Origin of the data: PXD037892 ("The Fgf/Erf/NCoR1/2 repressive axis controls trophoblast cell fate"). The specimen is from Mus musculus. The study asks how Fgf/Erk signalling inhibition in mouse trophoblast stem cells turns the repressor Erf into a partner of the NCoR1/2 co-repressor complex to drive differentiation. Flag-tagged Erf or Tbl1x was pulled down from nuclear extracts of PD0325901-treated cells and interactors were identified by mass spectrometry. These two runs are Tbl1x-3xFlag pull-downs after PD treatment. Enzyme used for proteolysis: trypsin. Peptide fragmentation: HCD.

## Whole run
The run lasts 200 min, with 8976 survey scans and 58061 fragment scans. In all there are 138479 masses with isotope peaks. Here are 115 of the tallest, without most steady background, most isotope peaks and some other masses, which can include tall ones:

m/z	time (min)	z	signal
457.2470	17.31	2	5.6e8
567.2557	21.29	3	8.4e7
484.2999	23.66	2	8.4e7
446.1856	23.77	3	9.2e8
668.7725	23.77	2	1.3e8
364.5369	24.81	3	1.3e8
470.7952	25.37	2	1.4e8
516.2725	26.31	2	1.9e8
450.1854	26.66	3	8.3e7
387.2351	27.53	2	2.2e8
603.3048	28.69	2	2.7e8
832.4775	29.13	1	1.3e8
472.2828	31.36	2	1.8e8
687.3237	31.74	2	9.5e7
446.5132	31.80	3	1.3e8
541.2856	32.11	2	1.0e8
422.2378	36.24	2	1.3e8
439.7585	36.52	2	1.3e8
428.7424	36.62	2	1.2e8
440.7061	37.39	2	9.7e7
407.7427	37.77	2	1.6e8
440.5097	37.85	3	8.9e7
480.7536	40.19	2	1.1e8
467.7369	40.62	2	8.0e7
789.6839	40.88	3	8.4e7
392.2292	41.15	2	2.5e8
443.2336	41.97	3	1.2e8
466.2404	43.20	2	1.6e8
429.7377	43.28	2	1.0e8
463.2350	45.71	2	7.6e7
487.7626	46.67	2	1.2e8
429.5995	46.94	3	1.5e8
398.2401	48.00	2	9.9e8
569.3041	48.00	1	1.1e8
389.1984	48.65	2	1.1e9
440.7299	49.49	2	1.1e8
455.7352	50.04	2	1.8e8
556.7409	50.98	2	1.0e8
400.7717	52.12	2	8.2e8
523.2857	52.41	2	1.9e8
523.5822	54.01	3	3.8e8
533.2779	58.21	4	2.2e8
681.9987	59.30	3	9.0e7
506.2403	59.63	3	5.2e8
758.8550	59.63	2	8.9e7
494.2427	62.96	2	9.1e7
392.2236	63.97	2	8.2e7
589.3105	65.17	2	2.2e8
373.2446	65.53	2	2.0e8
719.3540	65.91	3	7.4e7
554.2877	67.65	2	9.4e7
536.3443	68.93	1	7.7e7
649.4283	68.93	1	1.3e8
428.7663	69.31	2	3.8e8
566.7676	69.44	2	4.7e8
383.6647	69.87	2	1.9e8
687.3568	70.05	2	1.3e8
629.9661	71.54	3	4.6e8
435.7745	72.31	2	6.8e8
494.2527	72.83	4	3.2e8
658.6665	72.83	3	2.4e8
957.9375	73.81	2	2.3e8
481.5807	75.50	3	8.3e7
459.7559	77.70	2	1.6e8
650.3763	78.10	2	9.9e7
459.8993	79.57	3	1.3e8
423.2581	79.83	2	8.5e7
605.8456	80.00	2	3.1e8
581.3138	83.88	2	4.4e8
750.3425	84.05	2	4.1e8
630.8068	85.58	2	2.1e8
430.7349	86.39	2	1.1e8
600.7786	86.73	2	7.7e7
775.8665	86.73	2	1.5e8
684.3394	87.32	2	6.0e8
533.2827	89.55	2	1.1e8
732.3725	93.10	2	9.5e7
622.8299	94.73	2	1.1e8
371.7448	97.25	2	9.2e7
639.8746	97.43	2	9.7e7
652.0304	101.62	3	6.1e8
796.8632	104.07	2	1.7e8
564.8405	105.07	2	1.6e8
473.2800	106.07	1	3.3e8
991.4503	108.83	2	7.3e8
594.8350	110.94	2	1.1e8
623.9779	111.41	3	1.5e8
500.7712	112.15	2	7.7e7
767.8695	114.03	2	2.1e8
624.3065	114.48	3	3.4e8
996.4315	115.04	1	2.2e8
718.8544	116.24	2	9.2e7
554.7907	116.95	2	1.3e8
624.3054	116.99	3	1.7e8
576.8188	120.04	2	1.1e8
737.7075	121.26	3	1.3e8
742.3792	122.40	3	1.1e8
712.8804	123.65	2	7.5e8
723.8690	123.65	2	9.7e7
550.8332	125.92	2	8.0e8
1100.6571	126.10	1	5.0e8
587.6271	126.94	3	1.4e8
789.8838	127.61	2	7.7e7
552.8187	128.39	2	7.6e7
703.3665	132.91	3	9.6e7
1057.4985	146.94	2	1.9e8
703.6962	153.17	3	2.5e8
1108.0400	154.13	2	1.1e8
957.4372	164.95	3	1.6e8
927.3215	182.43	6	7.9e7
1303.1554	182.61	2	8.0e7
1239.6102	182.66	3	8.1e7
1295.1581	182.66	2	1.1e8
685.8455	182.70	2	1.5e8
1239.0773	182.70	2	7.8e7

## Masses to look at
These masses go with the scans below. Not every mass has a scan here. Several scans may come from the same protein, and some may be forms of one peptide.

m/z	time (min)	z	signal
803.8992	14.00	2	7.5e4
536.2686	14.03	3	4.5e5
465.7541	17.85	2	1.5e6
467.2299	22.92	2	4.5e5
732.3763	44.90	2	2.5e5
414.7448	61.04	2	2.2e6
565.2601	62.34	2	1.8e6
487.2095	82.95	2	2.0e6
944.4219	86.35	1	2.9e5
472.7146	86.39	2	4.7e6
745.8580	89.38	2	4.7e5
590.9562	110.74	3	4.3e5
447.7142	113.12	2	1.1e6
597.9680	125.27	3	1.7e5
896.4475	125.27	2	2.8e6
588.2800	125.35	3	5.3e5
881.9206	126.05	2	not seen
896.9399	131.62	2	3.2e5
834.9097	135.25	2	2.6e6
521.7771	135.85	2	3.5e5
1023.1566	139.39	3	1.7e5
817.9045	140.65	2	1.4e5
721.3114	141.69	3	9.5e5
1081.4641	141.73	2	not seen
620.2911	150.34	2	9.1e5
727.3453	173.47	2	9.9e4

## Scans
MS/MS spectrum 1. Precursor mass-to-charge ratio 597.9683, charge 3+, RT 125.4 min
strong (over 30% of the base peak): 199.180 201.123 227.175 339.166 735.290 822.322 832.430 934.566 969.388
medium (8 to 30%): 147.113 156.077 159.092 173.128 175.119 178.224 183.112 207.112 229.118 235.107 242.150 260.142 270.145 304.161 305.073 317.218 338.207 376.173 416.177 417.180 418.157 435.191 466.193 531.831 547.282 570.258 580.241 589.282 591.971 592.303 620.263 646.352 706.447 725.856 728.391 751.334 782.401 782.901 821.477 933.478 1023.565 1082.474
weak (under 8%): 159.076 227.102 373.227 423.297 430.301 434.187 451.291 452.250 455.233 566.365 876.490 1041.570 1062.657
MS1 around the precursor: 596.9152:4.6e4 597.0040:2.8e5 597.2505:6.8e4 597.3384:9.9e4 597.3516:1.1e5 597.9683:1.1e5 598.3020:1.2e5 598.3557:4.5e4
Hits:
1) SSLAGSDGALTWVNNATK, probability 0.90
From: DNA topoisomerase 2-beta (Top2b, Q64511)
Peak identities: 147.113: y1, 159.092: immonium W, 270.145: b3-H2O, 547.282: y5, 646.352: y6, 832.430: y7, 933.478: y8

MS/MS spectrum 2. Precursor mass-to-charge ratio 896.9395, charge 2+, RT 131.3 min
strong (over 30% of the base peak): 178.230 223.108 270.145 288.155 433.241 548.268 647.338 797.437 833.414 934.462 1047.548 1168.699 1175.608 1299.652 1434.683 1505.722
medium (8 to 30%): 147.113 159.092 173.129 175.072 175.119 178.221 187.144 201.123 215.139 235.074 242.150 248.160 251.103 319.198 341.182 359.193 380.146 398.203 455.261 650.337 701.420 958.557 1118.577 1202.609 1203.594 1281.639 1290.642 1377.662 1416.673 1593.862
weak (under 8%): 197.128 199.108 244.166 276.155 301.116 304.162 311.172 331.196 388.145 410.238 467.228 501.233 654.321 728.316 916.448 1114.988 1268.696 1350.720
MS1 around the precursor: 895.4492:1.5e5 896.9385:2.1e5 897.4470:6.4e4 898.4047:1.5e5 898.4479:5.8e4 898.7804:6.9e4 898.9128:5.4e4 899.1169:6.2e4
Relative to scan 1, the neutral mass is about 0.98 Da heavier. The peaks in common include that scan's y1. Shifted by that mass: that scan's y5 to 548.268, y6 to 647.338, y7 to 833.414, y8 to 934.462.
Hits:
1) SSLAGSDGALTWVN[Deamidated]NATK, probability 0.95
From: DNA topoisomerase 2-beta (Top2b, Q64511)
Peak identities: 147.113: y1, 159.092: immonium W, 173.129: int(SL-CO), 175.072: b2, 187.144: int(LT-CO), 197.128: int(LT-H2O), 201.123: int(SL), 215.139: int(LT), 242.150: int(LAG), 248.160: y2, 270.145: b3-H2O, 288.155: b3, 301.116: int(N[Deamidated]NA), 319.198: y3, 331.196: a4, 341.182: b4-H2O, 359.193: b4, 398.203: b5-H2O, 433.241: y4, 548.268: y5, 647.338: y6, 728.316: b9-H2O, 833.414: y7, 916.448: y8-H2O, 934.462: y8, 1047.548: y9, 1118.577: y10, 1175.608: y11, 1290.642: y12, 1377.662: y13, 1416.673: y14-H2O, 1434.683: y14, 1505.722: y15

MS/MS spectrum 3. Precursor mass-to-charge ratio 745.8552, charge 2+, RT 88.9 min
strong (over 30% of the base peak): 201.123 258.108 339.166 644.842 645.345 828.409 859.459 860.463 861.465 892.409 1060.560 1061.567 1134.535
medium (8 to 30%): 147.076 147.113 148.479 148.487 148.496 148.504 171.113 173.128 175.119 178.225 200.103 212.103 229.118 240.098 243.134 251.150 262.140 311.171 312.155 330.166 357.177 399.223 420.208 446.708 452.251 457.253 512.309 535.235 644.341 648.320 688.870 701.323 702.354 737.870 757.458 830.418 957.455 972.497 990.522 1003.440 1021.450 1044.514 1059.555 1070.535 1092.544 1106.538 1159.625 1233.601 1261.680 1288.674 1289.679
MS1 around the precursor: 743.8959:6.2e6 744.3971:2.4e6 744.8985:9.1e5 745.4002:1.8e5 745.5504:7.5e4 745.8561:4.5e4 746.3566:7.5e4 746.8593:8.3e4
Hits:
1) EQVLEPM[Oxidation]LN[Deamidated]GTDK, probability 0.95
From: DNA topoisomerase 2-beta (Top2b, Q64511)
Peak identities: 147.113: y1, 240.098: b2-H2O, 258.108: b2, 262.140: y2, 339.166: b3-H2O, 357.177: b3, 420.208: y4, 446.708: y8++, 452.251: b4-H2O, 535.235: y5, 648.320: y6, 828.409: y8-CH4SO, 892.409: y8, 957.455: y9-CH4SO, 1003.440: y9-H2O, 1021.450: y9, 1070.535: y10-CH4SO, 1134.535: y10, 1233.601: y11

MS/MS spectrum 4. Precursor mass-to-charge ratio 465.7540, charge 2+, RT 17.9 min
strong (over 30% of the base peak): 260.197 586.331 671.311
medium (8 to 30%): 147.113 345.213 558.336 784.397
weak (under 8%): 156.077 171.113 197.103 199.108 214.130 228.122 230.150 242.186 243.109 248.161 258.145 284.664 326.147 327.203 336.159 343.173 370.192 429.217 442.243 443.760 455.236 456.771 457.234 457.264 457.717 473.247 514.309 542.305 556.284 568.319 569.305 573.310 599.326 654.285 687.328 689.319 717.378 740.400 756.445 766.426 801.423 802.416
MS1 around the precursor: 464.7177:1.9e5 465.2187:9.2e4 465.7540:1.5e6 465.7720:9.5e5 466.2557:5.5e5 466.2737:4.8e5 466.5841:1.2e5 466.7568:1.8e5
Hits:
1) GREVNDLK, probability 0.99
From: DNA topoisomerase 2-beta (Top2b, Q64511)
Peak identities: 147.113: y1, 197.103: b2-NH3, 214.130: b2, 242.186: y2-H2O, 260.197: y2, 326.147: b3-NH3, 336.159: b6++, 343.173: b3, 442.243: b4, 556.284: b5, 654.285: b6-NH3, 671.311: b6, 717.378: y6, 784.397: b7

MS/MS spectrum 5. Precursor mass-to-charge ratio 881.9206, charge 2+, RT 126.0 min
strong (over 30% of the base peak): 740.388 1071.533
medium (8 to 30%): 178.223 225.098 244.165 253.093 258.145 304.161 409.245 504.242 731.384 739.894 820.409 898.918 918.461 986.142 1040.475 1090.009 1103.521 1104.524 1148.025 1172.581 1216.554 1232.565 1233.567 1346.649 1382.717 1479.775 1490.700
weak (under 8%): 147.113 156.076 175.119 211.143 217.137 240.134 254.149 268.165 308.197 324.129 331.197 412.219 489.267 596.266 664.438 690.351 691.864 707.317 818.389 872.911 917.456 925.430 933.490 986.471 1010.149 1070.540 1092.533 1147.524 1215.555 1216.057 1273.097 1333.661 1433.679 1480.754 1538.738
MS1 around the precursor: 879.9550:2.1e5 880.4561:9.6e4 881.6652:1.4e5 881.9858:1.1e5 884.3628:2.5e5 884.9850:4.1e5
Hits:
1) HSLEC[Methylthio]TLILTEGDSAK, probability 0.90
From: DNA topoisomerase 2-beta (Top2b, Q64511)
Peak identities: 147.113: y1, 225.098: b2, 707.317: y7, 820.409: y8, 872.911: p-H2O++, 925.430: b8-H2O, 933.490: y9, 1538.738: y14
Looks chimeric with: ASLGSLEGEVEAEASSPK, charge 2, m/z 880.93; its peaks: 244.165: y2, 331.197: y3, 489.267: y5, 818.389: y8, 917.456: y9, 1103.521: y11, 1232.565: y12

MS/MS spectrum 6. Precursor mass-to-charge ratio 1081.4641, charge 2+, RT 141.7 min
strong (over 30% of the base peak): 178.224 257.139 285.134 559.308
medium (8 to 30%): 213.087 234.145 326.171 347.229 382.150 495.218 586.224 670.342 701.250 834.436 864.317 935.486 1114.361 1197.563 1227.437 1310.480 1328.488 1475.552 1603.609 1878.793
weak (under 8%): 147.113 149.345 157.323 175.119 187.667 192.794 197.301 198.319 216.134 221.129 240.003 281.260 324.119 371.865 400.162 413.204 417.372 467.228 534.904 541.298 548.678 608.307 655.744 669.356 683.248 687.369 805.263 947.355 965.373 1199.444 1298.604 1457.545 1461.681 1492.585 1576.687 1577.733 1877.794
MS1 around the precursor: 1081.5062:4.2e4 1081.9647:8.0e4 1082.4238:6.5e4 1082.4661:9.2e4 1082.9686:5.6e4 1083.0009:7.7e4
Hits:
1) HFDGEDYTC[Methylthio]ITFQPDLSK, probability 0.99
From: DNA topoisomerase 2-beta (Top2b, Q64511)
Peak identities: 147.113: y1, 213.087: int(PD), 216.134: y2-H2O, 234.145: y2, 257.139: a2, 285.134: b2, 326.171: int(PDL), 347.229: y3, 382.150: b3-H2O, 400.162: b3, 413.204: int(PDLS), 541.298: y5-H2O, 548.678: b9-H2O++, 559.308: y5, 586.224: b5, 655.744: b11-H2O++, 669.356: y6-H2O, 670.342: y6-NH3, 683.248: b6-H2O, 687.369: y6, 701.250: b6, 834.436: y7, 864.317: b7, 935.486: y8, 947.355: b8-H2O, 965.373: b8, 1114.361: b9, 1197.563: y10, 1199.444: a10, 1227.437: b10, 1298.604: y11, 1310.480: b11-H2O, 1328.488: b11, 1457.545: b12-H2O, 1461.681: y12, 1475.552: b12, 1576.687: y13, 1603.609: b13, 1877.794: y16, 1878.793: y16 isotope

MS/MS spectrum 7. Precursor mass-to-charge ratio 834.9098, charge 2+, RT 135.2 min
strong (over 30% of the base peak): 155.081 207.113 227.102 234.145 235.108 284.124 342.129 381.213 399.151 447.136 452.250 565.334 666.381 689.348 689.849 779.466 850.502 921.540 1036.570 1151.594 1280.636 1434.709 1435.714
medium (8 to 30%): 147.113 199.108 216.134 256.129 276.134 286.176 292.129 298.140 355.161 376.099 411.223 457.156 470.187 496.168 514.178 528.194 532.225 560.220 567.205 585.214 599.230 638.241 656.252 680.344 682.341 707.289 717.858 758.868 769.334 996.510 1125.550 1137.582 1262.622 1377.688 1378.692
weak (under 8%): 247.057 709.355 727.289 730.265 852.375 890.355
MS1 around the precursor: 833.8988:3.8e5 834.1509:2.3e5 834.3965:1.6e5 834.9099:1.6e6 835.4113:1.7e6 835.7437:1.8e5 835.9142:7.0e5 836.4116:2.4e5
Hits:
1) YAGPEDDAAITLAFSK, probability 0.99
From: DNA topoisomerase 2-beta (Top2b, Q64511)
Peak identities: 147.113: y1, 155.081: int(GP), 199.108: int(PE-CO), 207.113: a2, 216.134: y2-H2O, 227.102: int(PE), 234.145: y2, 235.108: b2, 284.124: int(GPE), 286.176: int(AIT), 292.129: b3, 342.129: int(PED), 355.161: int(AGPE), 381.213: y3, 399.151: int(GPED), 452.250: y4, 457.156: int(PEDD), 528.194: int(PEDDA), 565.334: y5, 599.230: int(PEDDAA), 666.381: y6, 680.344: y13-H2O++, 689.348: y13++, 689.849: y13++ isotope, 717.858: y14++, 730.265: b7-H2O, 779.466: y7, 850.502: y8, 890.355: b9, 921.540: y9, 1036.570: y10, 1151.594: y11, 1262.622: y12-H2O, 1280.636: y12, 1377.688: y13, 1378.692: y13 isotope, 1434.709: y14, 1435.714: y14 isotope

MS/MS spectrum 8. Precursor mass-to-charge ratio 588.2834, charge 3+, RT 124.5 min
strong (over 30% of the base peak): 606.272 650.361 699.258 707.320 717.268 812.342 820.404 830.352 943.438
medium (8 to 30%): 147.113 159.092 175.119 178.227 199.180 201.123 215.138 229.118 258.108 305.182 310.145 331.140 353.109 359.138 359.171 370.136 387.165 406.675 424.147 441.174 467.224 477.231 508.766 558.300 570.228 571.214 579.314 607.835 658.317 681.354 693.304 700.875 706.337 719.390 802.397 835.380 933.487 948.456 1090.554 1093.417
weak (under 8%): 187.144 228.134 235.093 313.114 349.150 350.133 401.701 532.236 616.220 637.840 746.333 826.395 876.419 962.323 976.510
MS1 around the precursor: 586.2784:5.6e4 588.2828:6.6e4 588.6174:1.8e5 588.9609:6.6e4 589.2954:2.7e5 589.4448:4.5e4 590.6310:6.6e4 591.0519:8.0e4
The same neutral mass as scan 5, in a different charge state, but 2 min earlier. The peaks in common include scan 5's y1, y7, y8 and y9.
Hits:
1) HSLEC[Methylthio]TLILTEGDSAK, probability 0.99
From: DNA topoisomerase 2-beta (Top2b, Q64511)
Peak identities: 147.113: y1, 187.144: int(TL-CO), 201.123: y2-NH3, 215.138: int(TL), 305.182: y3, 350.133: b6-H2O++, 359.138: b6++, 401.701: y8-H2O++, 406.675: b7-H2O++, 467.224: b4, 477.231: y5, 606.272: y6, 616.220: b5, 699.258: b6-H2O, 707.320: y7, 717.268: b6, 802.397: y8-H2O, 812.342: b7-H2O, 820.404: y8, 830.352: b7, 933.487: y9, 943.438: b8

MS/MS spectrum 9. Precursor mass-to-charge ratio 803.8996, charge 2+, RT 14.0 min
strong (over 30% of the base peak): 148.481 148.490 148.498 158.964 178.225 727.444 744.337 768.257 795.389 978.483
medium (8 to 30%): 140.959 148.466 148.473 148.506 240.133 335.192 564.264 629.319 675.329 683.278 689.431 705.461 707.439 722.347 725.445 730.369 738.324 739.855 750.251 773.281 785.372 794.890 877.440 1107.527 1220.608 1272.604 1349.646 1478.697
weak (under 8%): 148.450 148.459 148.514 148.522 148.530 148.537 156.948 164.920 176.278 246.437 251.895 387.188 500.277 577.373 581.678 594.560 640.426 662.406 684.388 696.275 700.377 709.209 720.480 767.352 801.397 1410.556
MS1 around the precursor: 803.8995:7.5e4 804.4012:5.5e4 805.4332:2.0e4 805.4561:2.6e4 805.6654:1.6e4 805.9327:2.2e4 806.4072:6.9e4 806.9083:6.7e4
Hits:
1) KEELETANKNDSTK, probability 0.99
From: DNA topoisomerase 2-beta (Top2b, Q64511)
Peak identities: 240.133: b2-H2O, 335.192: y3, 387.188: b3, 500.277: b4, 564.264: y5, 629.319: b5, 675.329: y12++, 730.369: b6, 739.855: y13++, 794.890: p-H2O++, 795.389: p-NH3++, 801.397: b7, 877.440: y8, 978.483: y9, 1107.527: y10, 1220.608: y11, 1272.604: b11, 1349.646: y12, 1478.697: y13

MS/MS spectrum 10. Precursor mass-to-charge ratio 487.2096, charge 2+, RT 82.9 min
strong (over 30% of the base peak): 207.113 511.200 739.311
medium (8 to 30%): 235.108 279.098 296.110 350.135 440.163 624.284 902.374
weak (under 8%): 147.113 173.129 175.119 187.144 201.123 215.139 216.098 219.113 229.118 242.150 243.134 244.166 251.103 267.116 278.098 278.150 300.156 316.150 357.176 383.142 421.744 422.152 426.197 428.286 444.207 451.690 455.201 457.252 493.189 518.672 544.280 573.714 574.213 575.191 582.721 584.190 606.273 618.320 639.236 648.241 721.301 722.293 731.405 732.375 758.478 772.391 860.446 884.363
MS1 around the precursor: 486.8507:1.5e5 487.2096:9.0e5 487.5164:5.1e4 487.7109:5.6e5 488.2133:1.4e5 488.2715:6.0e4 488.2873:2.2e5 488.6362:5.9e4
Hits:
1) AYDLAGSC[Methylthio]K, probability 0.99
From: DNA topoisomerase 2-beta (Top2b, Q64511)
Peak identities: 147.113: y1, 201.123: int(DL-CO), 207.113: a2, 216.098: int(AGS), 229.118: int(DL), 235.108: b2, 242.150: int(LAG), 251.103: int(YD-CO), 278.098: y2-H2O, 279.098: int(YD), 296.110: y2, 300.156: int(DLA), 350.135: b3, 357.176: int(DLAG), 383.142: y3, 422.152: y4-H2O, 440.163: y4, 451.690: y8++, 493.189: y5-H2O, 511.200: y5, 606.273: y6-H2O, 624.284: y6, 721.301: y7-H2O, 739.311: y7, 884.363: y8-H2O, 902.374: y8

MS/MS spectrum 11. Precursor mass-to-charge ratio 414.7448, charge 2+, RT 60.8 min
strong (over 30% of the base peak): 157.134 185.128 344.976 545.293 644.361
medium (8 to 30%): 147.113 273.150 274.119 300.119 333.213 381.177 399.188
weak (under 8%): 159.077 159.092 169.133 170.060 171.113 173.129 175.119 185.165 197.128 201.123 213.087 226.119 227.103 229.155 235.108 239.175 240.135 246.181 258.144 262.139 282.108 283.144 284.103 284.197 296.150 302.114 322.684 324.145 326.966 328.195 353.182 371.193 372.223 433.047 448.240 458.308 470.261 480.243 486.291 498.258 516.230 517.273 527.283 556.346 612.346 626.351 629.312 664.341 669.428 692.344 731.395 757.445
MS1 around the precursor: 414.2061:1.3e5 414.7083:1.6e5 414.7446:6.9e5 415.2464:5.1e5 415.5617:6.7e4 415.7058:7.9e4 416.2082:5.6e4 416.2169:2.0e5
Hits:
1) ALVPDSVK, probability 0.99
From: Transcription and mRNA export factor ENY2 (Eny2, Q9JIX0)
Peak identities: 147.113: y1, 157.134: a2, 169.133: int(VP-CO), 185.128: b2, 197.128: int(VP), 213.087: int(PD), 229.155: y2-NH3, 246.181: y2, 273.150: y5++, 282.108: int(PDS-H2O), 284.197: b3, 300.119: int(PDS), 322.684: y6++, 333.213: y3, 399.188: int(VPDS), 448.240: y4, 527.283: y5-H2O, 545.293: y5, 626.351: y6-H2O, 644.361: y6, 757.445: y7

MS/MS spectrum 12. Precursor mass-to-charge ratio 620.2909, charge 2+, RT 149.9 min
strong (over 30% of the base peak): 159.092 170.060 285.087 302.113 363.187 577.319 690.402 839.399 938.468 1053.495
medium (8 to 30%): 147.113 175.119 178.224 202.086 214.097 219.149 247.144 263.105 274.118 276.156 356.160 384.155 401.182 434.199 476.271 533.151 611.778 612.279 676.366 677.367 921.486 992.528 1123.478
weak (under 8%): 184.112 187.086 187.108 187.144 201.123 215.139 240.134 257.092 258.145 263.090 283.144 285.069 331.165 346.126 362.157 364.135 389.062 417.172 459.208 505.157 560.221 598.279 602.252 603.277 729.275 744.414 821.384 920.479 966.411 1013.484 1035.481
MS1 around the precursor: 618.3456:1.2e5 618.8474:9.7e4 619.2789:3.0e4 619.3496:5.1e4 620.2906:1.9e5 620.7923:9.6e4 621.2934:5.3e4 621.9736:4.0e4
Hits:
1) WDVC[Methylthio]LTLSEK, probability 0.99
From: DNA topoisomerase 2-beta (Top2b, Q64511)
Peak identities: 147.113: y1, 159.092: immonium W, 187.144: int(LT-CO), 201.123: int(LS), 215.139: int(LT), 258.145: y2-H2O, 263.090: int(C[Methylthio]L), 274.118: a2, 276.156: y2, 302.113: b2, 346.126: int(C[Methylthio]LT-H2O), 362.157: int(VC[Methylthio]L), 363.187: y3, 364.135: int(C[Methylthio]LT), 401.182: b3, 476.271: y4, 577.319: y5, 611.778: p-NH3++, 612.279: p-NH3++ isotope, 690.402: y6, 821.384: y7-H2O, 839.399: y7, 938.468: y8, 1035.481: y9-H2O, 1053.495: y9

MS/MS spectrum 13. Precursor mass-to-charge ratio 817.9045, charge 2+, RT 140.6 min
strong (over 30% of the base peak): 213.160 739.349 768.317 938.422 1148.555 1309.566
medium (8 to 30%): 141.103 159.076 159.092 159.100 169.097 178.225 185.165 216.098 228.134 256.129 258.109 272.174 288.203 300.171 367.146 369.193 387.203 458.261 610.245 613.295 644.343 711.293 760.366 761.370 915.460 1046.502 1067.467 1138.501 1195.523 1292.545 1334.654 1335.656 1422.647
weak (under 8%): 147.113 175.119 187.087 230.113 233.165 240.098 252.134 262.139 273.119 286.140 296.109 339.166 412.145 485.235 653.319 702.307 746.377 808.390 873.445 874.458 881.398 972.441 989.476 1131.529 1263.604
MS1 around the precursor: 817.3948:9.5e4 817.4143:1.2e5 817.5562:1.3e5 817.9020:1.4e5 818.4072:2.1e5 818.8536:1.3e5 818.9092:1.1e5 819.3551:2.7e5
Hits:
1) VLINGAEGIGTGWAC[Methylthio]K, probability 0.99
From: DNA topoisomerase 2-beta (Top2b, Q64511)
Peak identities: 147.113: y1, 159.092: immonium W, 185.165: a2, 213.160: b2, 216.098: int(GTG), 228.134: int(GIG), 240.098: int(GAE-H2O), 258.109: int(GAE), 296.109: y2, 367.146: y3, 610.245: y5, 711.293: y6, 768.317: y7, 881.398: y8, 938.422: y9, 1067.467: y10, 1138.501: y11, 1195.523: y12, 1292.545: y13-NH3, 1309.566: y13, 1422.647: y14

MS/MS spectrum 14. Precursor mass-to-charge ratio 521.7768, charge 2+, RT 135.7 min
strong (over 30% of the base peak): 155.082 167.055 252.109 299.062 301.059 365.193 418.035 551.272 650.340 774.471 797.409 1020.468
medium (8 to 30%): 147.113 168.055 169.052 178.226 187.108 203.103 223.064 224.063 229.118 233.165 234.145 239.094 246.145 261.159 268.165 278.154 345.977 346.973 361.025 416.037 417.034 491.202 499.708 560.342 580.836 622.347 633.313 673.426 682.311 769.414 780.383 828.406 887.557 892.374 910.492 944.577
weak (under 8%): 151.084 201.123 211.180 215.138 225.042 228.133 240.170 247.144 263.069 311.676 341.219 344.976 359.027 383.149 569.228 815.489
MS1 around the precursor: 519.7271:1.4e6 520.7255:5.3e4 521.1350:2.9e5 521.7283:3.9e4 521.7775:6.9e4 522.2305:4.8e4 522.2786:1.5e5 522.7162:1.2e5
Hits:
1) NHIWVFIN, probability 0.99
From: DNA topoisomerase 2-beta (Top2b, Q64511)
Peak identities: 228.133: y2-H2O, 229.118: y2-NH3, 246.145: y2, 252.109: b2, 365.193: b3, 551.272: b4, 622.347: a5, 633.313: b5-NH3, 650.340: b5, 769.414: a6, 780.383: b6-NH3, 797.409: b6, 910.492: b7

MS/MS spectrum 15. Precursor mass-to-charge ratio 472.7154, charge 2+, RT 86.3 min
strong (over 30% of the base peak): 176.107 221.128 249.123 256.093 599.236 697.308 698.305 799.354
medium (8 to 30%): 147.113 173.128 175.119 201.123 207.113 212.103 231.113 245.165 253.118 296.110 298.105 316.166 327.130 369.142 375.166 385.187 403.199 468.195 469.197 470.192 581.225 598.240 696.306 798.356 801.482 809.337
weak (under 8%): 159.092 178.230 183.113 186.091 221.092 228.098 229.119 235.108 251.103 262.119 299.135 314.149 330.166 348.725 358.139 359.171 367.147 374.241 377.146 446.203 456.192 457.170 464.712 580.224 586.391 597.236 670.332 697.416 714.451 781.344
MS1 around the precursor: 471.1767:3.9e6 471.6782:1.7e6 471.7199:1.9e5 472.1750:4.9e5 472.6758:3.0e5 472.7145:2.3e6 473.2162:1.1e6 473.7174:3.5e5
Hits:
1) FTVETAC[Methylthio]K, probability 0.99
From: DNA topoisomerase 2-beta (Top2b, Q64511)
Peak identities: 147.113: y1, 221.128: a2, 231.113: b2-H2O, 249.123: b2, 296.110: y2, 367.147: y3, 468.195: y4, 597.236: y5, 696.306: y6

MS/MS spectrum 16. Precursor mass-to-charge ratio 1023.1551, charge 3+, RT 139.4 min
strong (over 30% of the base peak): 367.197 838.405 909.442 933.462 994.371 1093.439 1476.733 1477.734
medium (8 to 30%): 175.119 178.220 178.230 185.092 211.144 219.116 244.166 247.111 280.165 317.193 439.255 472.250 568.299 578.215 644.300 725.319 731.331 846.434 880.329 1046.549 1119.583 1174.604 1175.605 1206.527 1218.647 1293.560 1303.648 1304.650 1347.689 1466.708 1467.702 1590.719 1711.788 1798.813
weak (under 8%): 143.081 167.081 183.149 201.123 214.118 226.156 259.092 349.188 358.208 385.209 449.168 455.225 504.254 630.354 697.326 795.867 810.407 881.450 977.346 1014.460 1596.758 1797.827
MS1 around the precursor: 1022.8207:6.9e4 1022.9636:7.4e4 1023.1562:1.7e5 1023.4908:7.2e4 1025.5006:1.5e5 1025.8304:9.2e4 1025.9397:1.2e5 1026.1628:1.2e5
Hits:
1) AAAASESHLAPLVEEPSISLVNC[Methylthio]SGDNNPK via the M+1 peak, probability 0.99
From: CASP8-associated protein 2 (Casp8ap2, Q9WUF3)
Peak identities: 143.081: b2, 167.081: int(PS-H2O), 183.149: int(PL-CO), 185.092: int(PS), 201.123: int(SI), 211.144: int(PL), 214.118: b3, 226.156: y2-H2O, 244.166: y2, 259.092: int(EE), 358.208: y3, 385.209: int(PSIS), 439.255: int(PLVE), 455.225: b10++, 472.250: y4, 568.299: int(PLVEE), 644.300: y6, 697.326: a8, 725.319: b8, 731.331: y7, 795.867: y15++, 810.407: a9, 838.405: b9, 880.329: y8, 881.450: a10, 909.442: b10, 977.346: y9-NH3, 994.371: y9, 1093.439: y10, 1119.583: b12, 1206.527: y11, 1218.647: b13, 1293.560: y12, 1347.689: b14, 1476.733: b15, 1477.734: b15 isotope, 1590.719: y15

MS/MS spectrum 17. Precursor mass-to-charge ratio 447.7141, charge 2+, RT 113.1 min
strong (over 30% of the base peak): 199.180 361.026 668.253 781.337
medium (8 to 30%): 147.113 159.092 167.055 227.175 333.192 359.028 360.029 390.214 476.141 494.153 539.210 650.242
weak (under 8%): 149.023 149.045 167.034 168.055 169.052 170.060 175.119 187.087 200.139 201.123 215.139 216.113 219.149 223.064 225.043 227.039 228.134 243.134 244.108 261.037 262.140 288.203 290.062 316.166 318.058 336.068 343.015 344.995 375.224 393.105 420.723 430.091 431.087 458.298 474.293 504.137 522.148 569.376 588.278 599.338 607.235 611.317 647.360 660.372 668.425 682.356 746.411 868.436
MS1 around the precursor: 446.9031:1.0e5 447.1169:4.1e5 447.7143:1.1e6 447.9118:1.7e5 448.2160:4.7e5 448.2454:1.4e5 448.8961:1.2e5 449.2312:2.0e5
Hits:
1) LIEC[Methylthio]GWK, probability 0.99
From: Transcription and mRNA export factor ENY2 (Eny2, Q9JIX0)
Peak identities: 147.113: y1, 159.092: immonium W, 199.180: a2, 215.139: int(IE-CO), 216.113: int(GW-CO), 227.175: b2, 243.134: int(IE), 244.108: int(GW), 316.166: y2-NH3, 318.058: int(EC[Methylthio]G-H2O), 333.192: y2, 336.068: int(EC[Methylthio]G), 390.214: y3, 393.105: int(C[Methylthio]GW), 522.148: int(EC[Methylthio]GW), 539.210: y4, 650.242: y5-H2O, 668.253: y5, 781.337: y6

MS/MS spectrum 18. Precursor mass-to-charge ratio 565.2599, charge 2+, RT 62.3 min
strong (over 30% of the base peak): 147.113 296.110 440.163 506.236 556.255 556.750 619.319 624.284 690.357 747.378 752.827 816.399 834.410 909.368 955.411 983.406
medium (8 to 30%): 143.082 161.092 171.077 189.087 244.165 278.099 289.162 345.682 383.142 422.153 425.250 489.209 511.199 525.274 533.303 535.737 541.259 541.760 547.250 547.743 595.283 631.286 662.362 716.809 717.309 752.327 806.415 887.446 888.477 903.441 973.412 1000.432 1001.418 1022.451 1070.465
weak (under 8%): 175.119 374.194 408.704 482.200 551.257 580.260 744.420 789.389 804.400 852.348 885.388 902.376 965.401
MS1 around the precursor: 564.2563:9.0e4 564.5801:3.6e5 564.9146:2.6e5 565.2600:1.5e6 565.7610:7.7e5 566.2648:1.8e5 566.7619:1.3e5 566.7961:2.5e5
Compared with scan 10, the neutral mass is about 156.10 Da heavier. The peaks in common include scan 10's y1, y2, y3, y4, y5, y6 and y8. Shifted by that mass: scan 10's b3 to 506.236 (b4 here).
Hits:
1) RAYDLAGSC[Methylthio]K, probability 0.99
From: DNA topoisomerase 2-beta (Top2b, Q64511)
Peak identities: 147.113: y1, 278.099: y2-H2O, 296.110: y2, 345.682: b6++, 374.194: b7++, 383.142: y3, 408.704: b8-H2O++, 422.153: y4-H2O, 440.163: y4, 489.209: b4-NH3, 506.236: b4, 511.199: y5, 556.255: p-H2O++, 556.750: p-NH3++, 619.319: b5, 624.284: y6, 662.362: a6, 690.357: b6, 747.378: b7, 806.415: a8, 816.399: b8-H2O, 834.410: b8, 902.376: y8, 955.411: a9, 965.401: b9-H2O, 973.412: y9, 983.406: b9

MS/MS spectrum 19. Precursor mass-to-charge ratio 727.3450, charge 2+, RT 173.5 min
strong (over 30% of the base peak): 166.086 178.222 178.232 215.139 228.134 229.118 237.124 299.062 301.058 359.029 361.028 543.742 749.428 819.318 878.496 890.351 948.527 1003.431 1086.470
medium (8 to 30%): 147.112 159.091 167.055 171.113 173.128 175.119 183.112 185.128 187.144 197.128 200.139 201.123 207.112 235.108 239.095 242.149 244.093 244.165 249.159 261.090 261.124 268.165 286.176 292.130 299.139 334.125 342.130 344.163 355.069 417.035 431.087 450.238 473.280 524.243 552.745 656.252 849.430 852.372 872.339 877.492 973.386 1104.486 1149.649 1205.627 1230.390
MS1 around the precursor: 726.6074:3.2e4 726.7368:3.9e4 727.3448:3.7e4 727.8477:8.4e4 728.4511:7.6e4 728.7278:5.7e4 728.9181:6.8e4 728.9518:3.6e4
Against scan 7, this peptide measures about 215.13 Da lighter. Shared peaks include scan 7's b2, b3 and b9. Shifted by that mass: that scan's y3 to 166.086 (y1 here), y4 to 237.124 (y2 here).
Hits:
1) YAGPEDDAAITLAF, probability 0.99
From: DNA topoisomerase 2-beta (Top2b, Q64511)
Peak identities: 166.086: y1, 207.112: a2, 235.108: b2, 237.124: y2, 268.165: int(AIT-H2O), 286.176: int(AIT), 292.130: b3, 342.130: int(PED), 819.318: b8, 872.339: b9-H2O, 890.351: b9, 1003.431: b10, 1086.470: b11-H2O, 1104.486: b11

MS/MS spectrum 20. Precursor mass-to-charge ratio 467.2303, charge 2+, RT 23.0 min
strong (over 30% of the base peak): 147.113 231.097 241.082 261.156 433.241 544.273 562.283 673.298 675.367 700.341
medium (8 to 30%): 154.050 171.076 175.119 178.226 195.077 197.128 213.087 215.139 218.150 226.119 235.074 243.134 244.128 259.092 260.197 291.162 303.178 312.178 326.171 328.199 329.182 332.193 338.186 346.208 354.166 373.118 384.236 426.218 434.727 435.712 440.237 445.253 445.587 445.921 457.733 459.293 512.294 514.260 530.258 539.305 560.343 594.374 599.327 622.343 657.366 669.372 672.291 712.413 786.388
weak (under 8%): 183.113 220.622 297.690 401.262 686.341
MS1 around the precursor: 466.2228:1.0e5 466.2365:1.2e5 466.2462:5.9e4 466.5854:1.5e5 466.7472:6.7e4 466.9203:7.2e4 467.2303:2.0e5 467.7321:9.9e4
Hits:
1) EELETANK, probability 0.99
From: DNA topoisomerase 2-beta (Top2b, Q64511)
Peak identities: 147.113: y1, 215.139: int(EL-CO), 231.097: a2, 241.082: b2-H2O, 243.134: int(EL), 244.128: y2-NH3, 259.092: b2, 261.156: y2, 329.182: y6-H2O++, 332.193: y3, 338.186: y6++, 354.166: b3-H2O, 433.241: y4, 544.273: y5-H2O, 562.283: y5, 673.298: b6, 675.367: y6

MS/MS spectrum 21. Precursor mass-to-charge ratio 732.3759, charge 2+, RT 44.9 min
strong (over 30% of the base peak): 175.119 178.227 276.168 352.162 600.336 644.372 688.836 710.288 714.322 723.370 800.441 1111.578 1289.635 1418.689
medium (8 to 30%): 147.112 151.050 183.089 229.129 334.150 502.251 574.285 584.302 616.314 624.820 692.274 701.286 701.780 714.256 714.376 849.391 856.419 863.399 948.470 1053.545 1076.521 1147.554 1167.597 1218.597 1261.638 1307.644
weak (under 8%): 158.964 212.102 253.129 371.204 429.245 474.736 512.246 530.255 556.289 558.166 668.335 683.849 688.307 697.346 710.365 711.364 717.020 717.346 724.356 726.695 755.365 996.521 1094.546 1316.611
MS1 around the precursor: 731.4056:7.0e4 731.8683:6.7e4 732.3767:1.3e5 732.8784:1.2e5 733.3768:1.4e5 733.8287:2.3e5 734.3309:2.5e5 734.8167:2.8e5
Hits:
1) DVHPNTAQPNLEK via the M+1 peak, probability 0.40
From: CASP8-associated protein 2 (Casp8ap2, Q9WUF3), if the peptide is right
Peak identities: 147.112: y1, 334.150: b3-H2O, 352.162: b3, 512.246: int(PNTAQ), 556.289: y10++, 600.336: y5, 624.820: y11++, 711.364: y6-NH3, 863.399: b8, 1094.546: y10-NH3, 1111.578: y10, 1316.611: b12

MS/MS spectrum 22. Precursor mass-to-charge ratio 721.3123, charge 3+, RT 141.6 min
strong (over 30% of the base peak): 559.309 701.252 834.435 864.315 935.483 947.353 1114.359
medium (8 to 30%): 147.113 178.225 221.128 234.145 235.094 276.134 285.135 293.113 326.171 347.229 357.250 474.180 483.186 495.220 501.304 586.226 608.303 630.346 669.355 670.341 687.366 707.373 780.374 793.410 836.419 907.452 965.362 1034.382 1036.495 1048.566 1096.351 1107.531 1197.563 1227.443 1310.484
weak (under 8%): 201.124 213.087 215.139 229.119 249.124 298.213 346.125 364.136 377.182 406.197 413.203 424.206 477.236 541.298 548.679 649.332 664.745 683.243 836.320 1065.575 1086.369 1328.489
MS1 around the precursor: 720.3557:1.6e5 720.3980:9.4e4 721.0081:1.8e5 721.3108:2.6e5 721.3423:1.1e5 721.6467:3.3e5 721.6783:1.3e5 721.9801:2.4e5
The same neutral mass as scan 6, in a different charge state and at about the same time. Recurring here: that scan's y1, y2, y3, y5, y6, y7, y8 and y10.
Hits:
1) HFDGEDYTC[Methylthio]ITFQPDLSK, probability 0.99
From: DNA topoisomerase 2-beta (Top2b, Q64511)
Peak identities: 147.113: y1, 201.124: int(LS), 213.087: int(PD), 215.139: int(IT), 221.128: int(TF-CO), 229.119: int(DL), 234.145: y2, 249.124: int(TF), 276.134: int(FQ), 285.135: b2, 326.171: int(PDL), 346.125: int(TC[Methylthio]I-H2O), 347.229: y3, 364.136: int(TC[Methylthio]I), 377.182: int(TFQ), 413.203: int(PDLS), 474.180: b8-H2O++, 483.186: b8++, 541.298: y5-H2O, 548.679: b9-H2O++, 559.309: y5, 586.226: b5, 664.745: b11++, 669.355: y6-H2O, 670.341: y6-NH3, 683.243: b6-H2O, 687.366: y6, 701.252: b6, 834.435: y7, 836.320: a7, 864.315: b7, 935.483: y8, 947.353: b8-H2O, 965.362: b8, 1048.566: y9, 1086.369: a9, 1096.351: b9-H2O, 1114.359: b9, 1197.563: y10, 1227.443: b10, 1310.484: b11-H2O, 1328.489: b11

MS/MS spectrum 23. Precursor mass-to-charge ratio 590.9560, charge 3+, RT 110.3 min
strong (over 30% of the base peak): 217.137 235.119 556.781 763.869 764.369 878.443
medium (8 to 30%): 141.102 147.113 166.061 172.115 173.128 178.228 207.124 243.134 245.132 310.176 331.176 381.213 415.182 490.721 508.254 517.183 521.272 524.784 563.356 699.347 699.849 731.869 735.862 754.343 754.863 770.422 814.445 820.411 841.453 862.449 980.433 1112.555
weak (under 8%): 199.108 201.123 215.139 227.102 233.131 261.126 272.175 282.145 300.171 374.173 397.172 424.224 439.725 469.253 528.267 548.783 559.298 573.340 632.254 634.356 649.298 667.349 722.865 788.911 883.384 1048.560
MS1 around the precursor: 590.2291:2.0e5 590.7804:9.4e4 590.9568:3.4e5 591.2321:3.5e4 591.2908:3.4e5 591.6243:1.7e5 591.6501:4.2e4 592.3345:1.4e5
Hits:
1) MLEGLDPHPM[Oxidation]LPNYK, probability 0.99
From: DNA topoisomerase 2-beta (Top2b, Q64511)
Peak identities: 147.113: y1, 207.124: int(PH-CO), 215.139: int(LE-CO), 217.137: a2, 233.131: int(M[Oxidation]L-CO), 235.119: int(PH), 243.134: int(LE), 245.132: b2, 261.126: int(M[Oxidation]L), 310.176: y2, 374.173: b3, 415.182: int(EGLD), 439.725: y7++, 508.254: y8++, 521.272: y4, 524.784: y9-CH4SO++, 556.781: y9++, 634.356: y5, 667.349: y12-CH4SO++, 699.347: y12++, 699.849: y12++ isotope, 731.869: y13-CH4SO++, 754.863: y13-H2O++, 763.869: y13++, 764.369: y6-NH3, 814.445: y7-CH4SO, 820.411: y14++, 878.443: y7, 1048.560: y9-CH4SO, 1112.555: y9

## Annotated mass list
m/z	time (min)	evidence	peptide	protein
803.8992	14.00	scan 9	KEELETANKNDSTK	Top2b
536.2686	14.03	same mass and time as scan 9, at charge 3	KEELETANKNDSTK	Top2b
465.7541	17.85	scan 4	GREVNDLK	Top2b
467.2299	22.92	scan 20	EELETANK	Top2b
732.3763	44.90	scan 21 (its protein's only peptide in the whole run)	DVHPNTAQPNLEK via the M+1 peak (only a guess)	Casp8ap2, if the peptide is right (rests on one peptide)
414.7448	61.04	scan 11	ALVPDSVK	Eny2
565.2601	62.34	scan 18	RAYDLAGSC[Methylthio]K	Top2b
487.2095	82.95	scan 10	AYDLAGSC[Methylthio]K	Top2b
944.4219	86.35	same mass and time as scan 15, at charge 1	FTVETAC[Methylthio]K	Top2b
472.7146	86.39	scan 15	FTVETAC[Methylthio]K	Top2b
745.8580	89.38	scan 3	EQVLEPM[Oxidation]LN[Deamidated]GTDK	Top2b
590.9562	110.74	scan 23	MLEGLDPHPM[Oxidation]LPNYK	Top2b
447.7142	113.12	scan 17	LIEC[Methylthio]GWK	Eny2
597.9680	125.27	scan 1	SSLAGSDGALTWVNNATK	Top2b
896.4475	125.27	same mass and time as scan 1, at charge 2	SSLAGSDGALTWVNNATK	Top2b
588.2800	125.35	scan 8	HSLEC[Methylthio]TLILTEGDSAK	Top2b
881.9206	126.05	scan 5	HSLEC[Methylthio]TLILTEGDSAK	Top2b
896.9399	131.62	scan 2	SSLAGSDGALTWVN[Deamidated]NATK	Top2b
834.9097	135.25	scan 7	YAGPEDDAAITLAFSK	Top2b
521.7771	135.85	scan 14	NHIWVFIN	Top2b
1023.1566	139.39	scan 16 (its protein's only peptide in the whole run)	AAAASESHLAPLVEEPSISLVNC[Methylthio]SGDNNPK via the M+1 peak	Casp8ap2 (rests on one peptide)
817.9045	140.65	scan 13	VLINGAEGIGTGWAC[Methylthio]K	Top2b
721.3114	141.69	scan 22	HFDGEDYTC[Methylthio]ITFQPDLSK	Top2b
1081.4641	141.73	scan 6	HFDGEDYTC[Methylthio]ITFQPDLSK	Top2b
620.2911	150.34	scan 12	WDVC[Methylthio]LTLSEK	Top2b
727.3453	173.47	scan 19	YAGPEDDAAITLAF	Top2b

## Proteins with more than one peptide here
- Scans 1, 2, 3, 4, 5, 6, 7, 8, 9, 10, 12, 13, 14, 15, 18, 19, 20, 22 and 23: 16 peptides of DNA topoisomerase 2-beta (Top2b, Q64511). These scans cover residues 4-35, 186-193, 217-234, 251-260, 306-315, 367-374, 460-475, 649-664, 857-872, 888-902, 946-958 and 1158-1165 of its 1612 residues.
- Scans 11 and 17: 2 peptides of Transcription and mRNA export factor ENY2 (Eny2, Q9JIX0). These scans cover residues 37-43 and 77-84 of its 101 residues.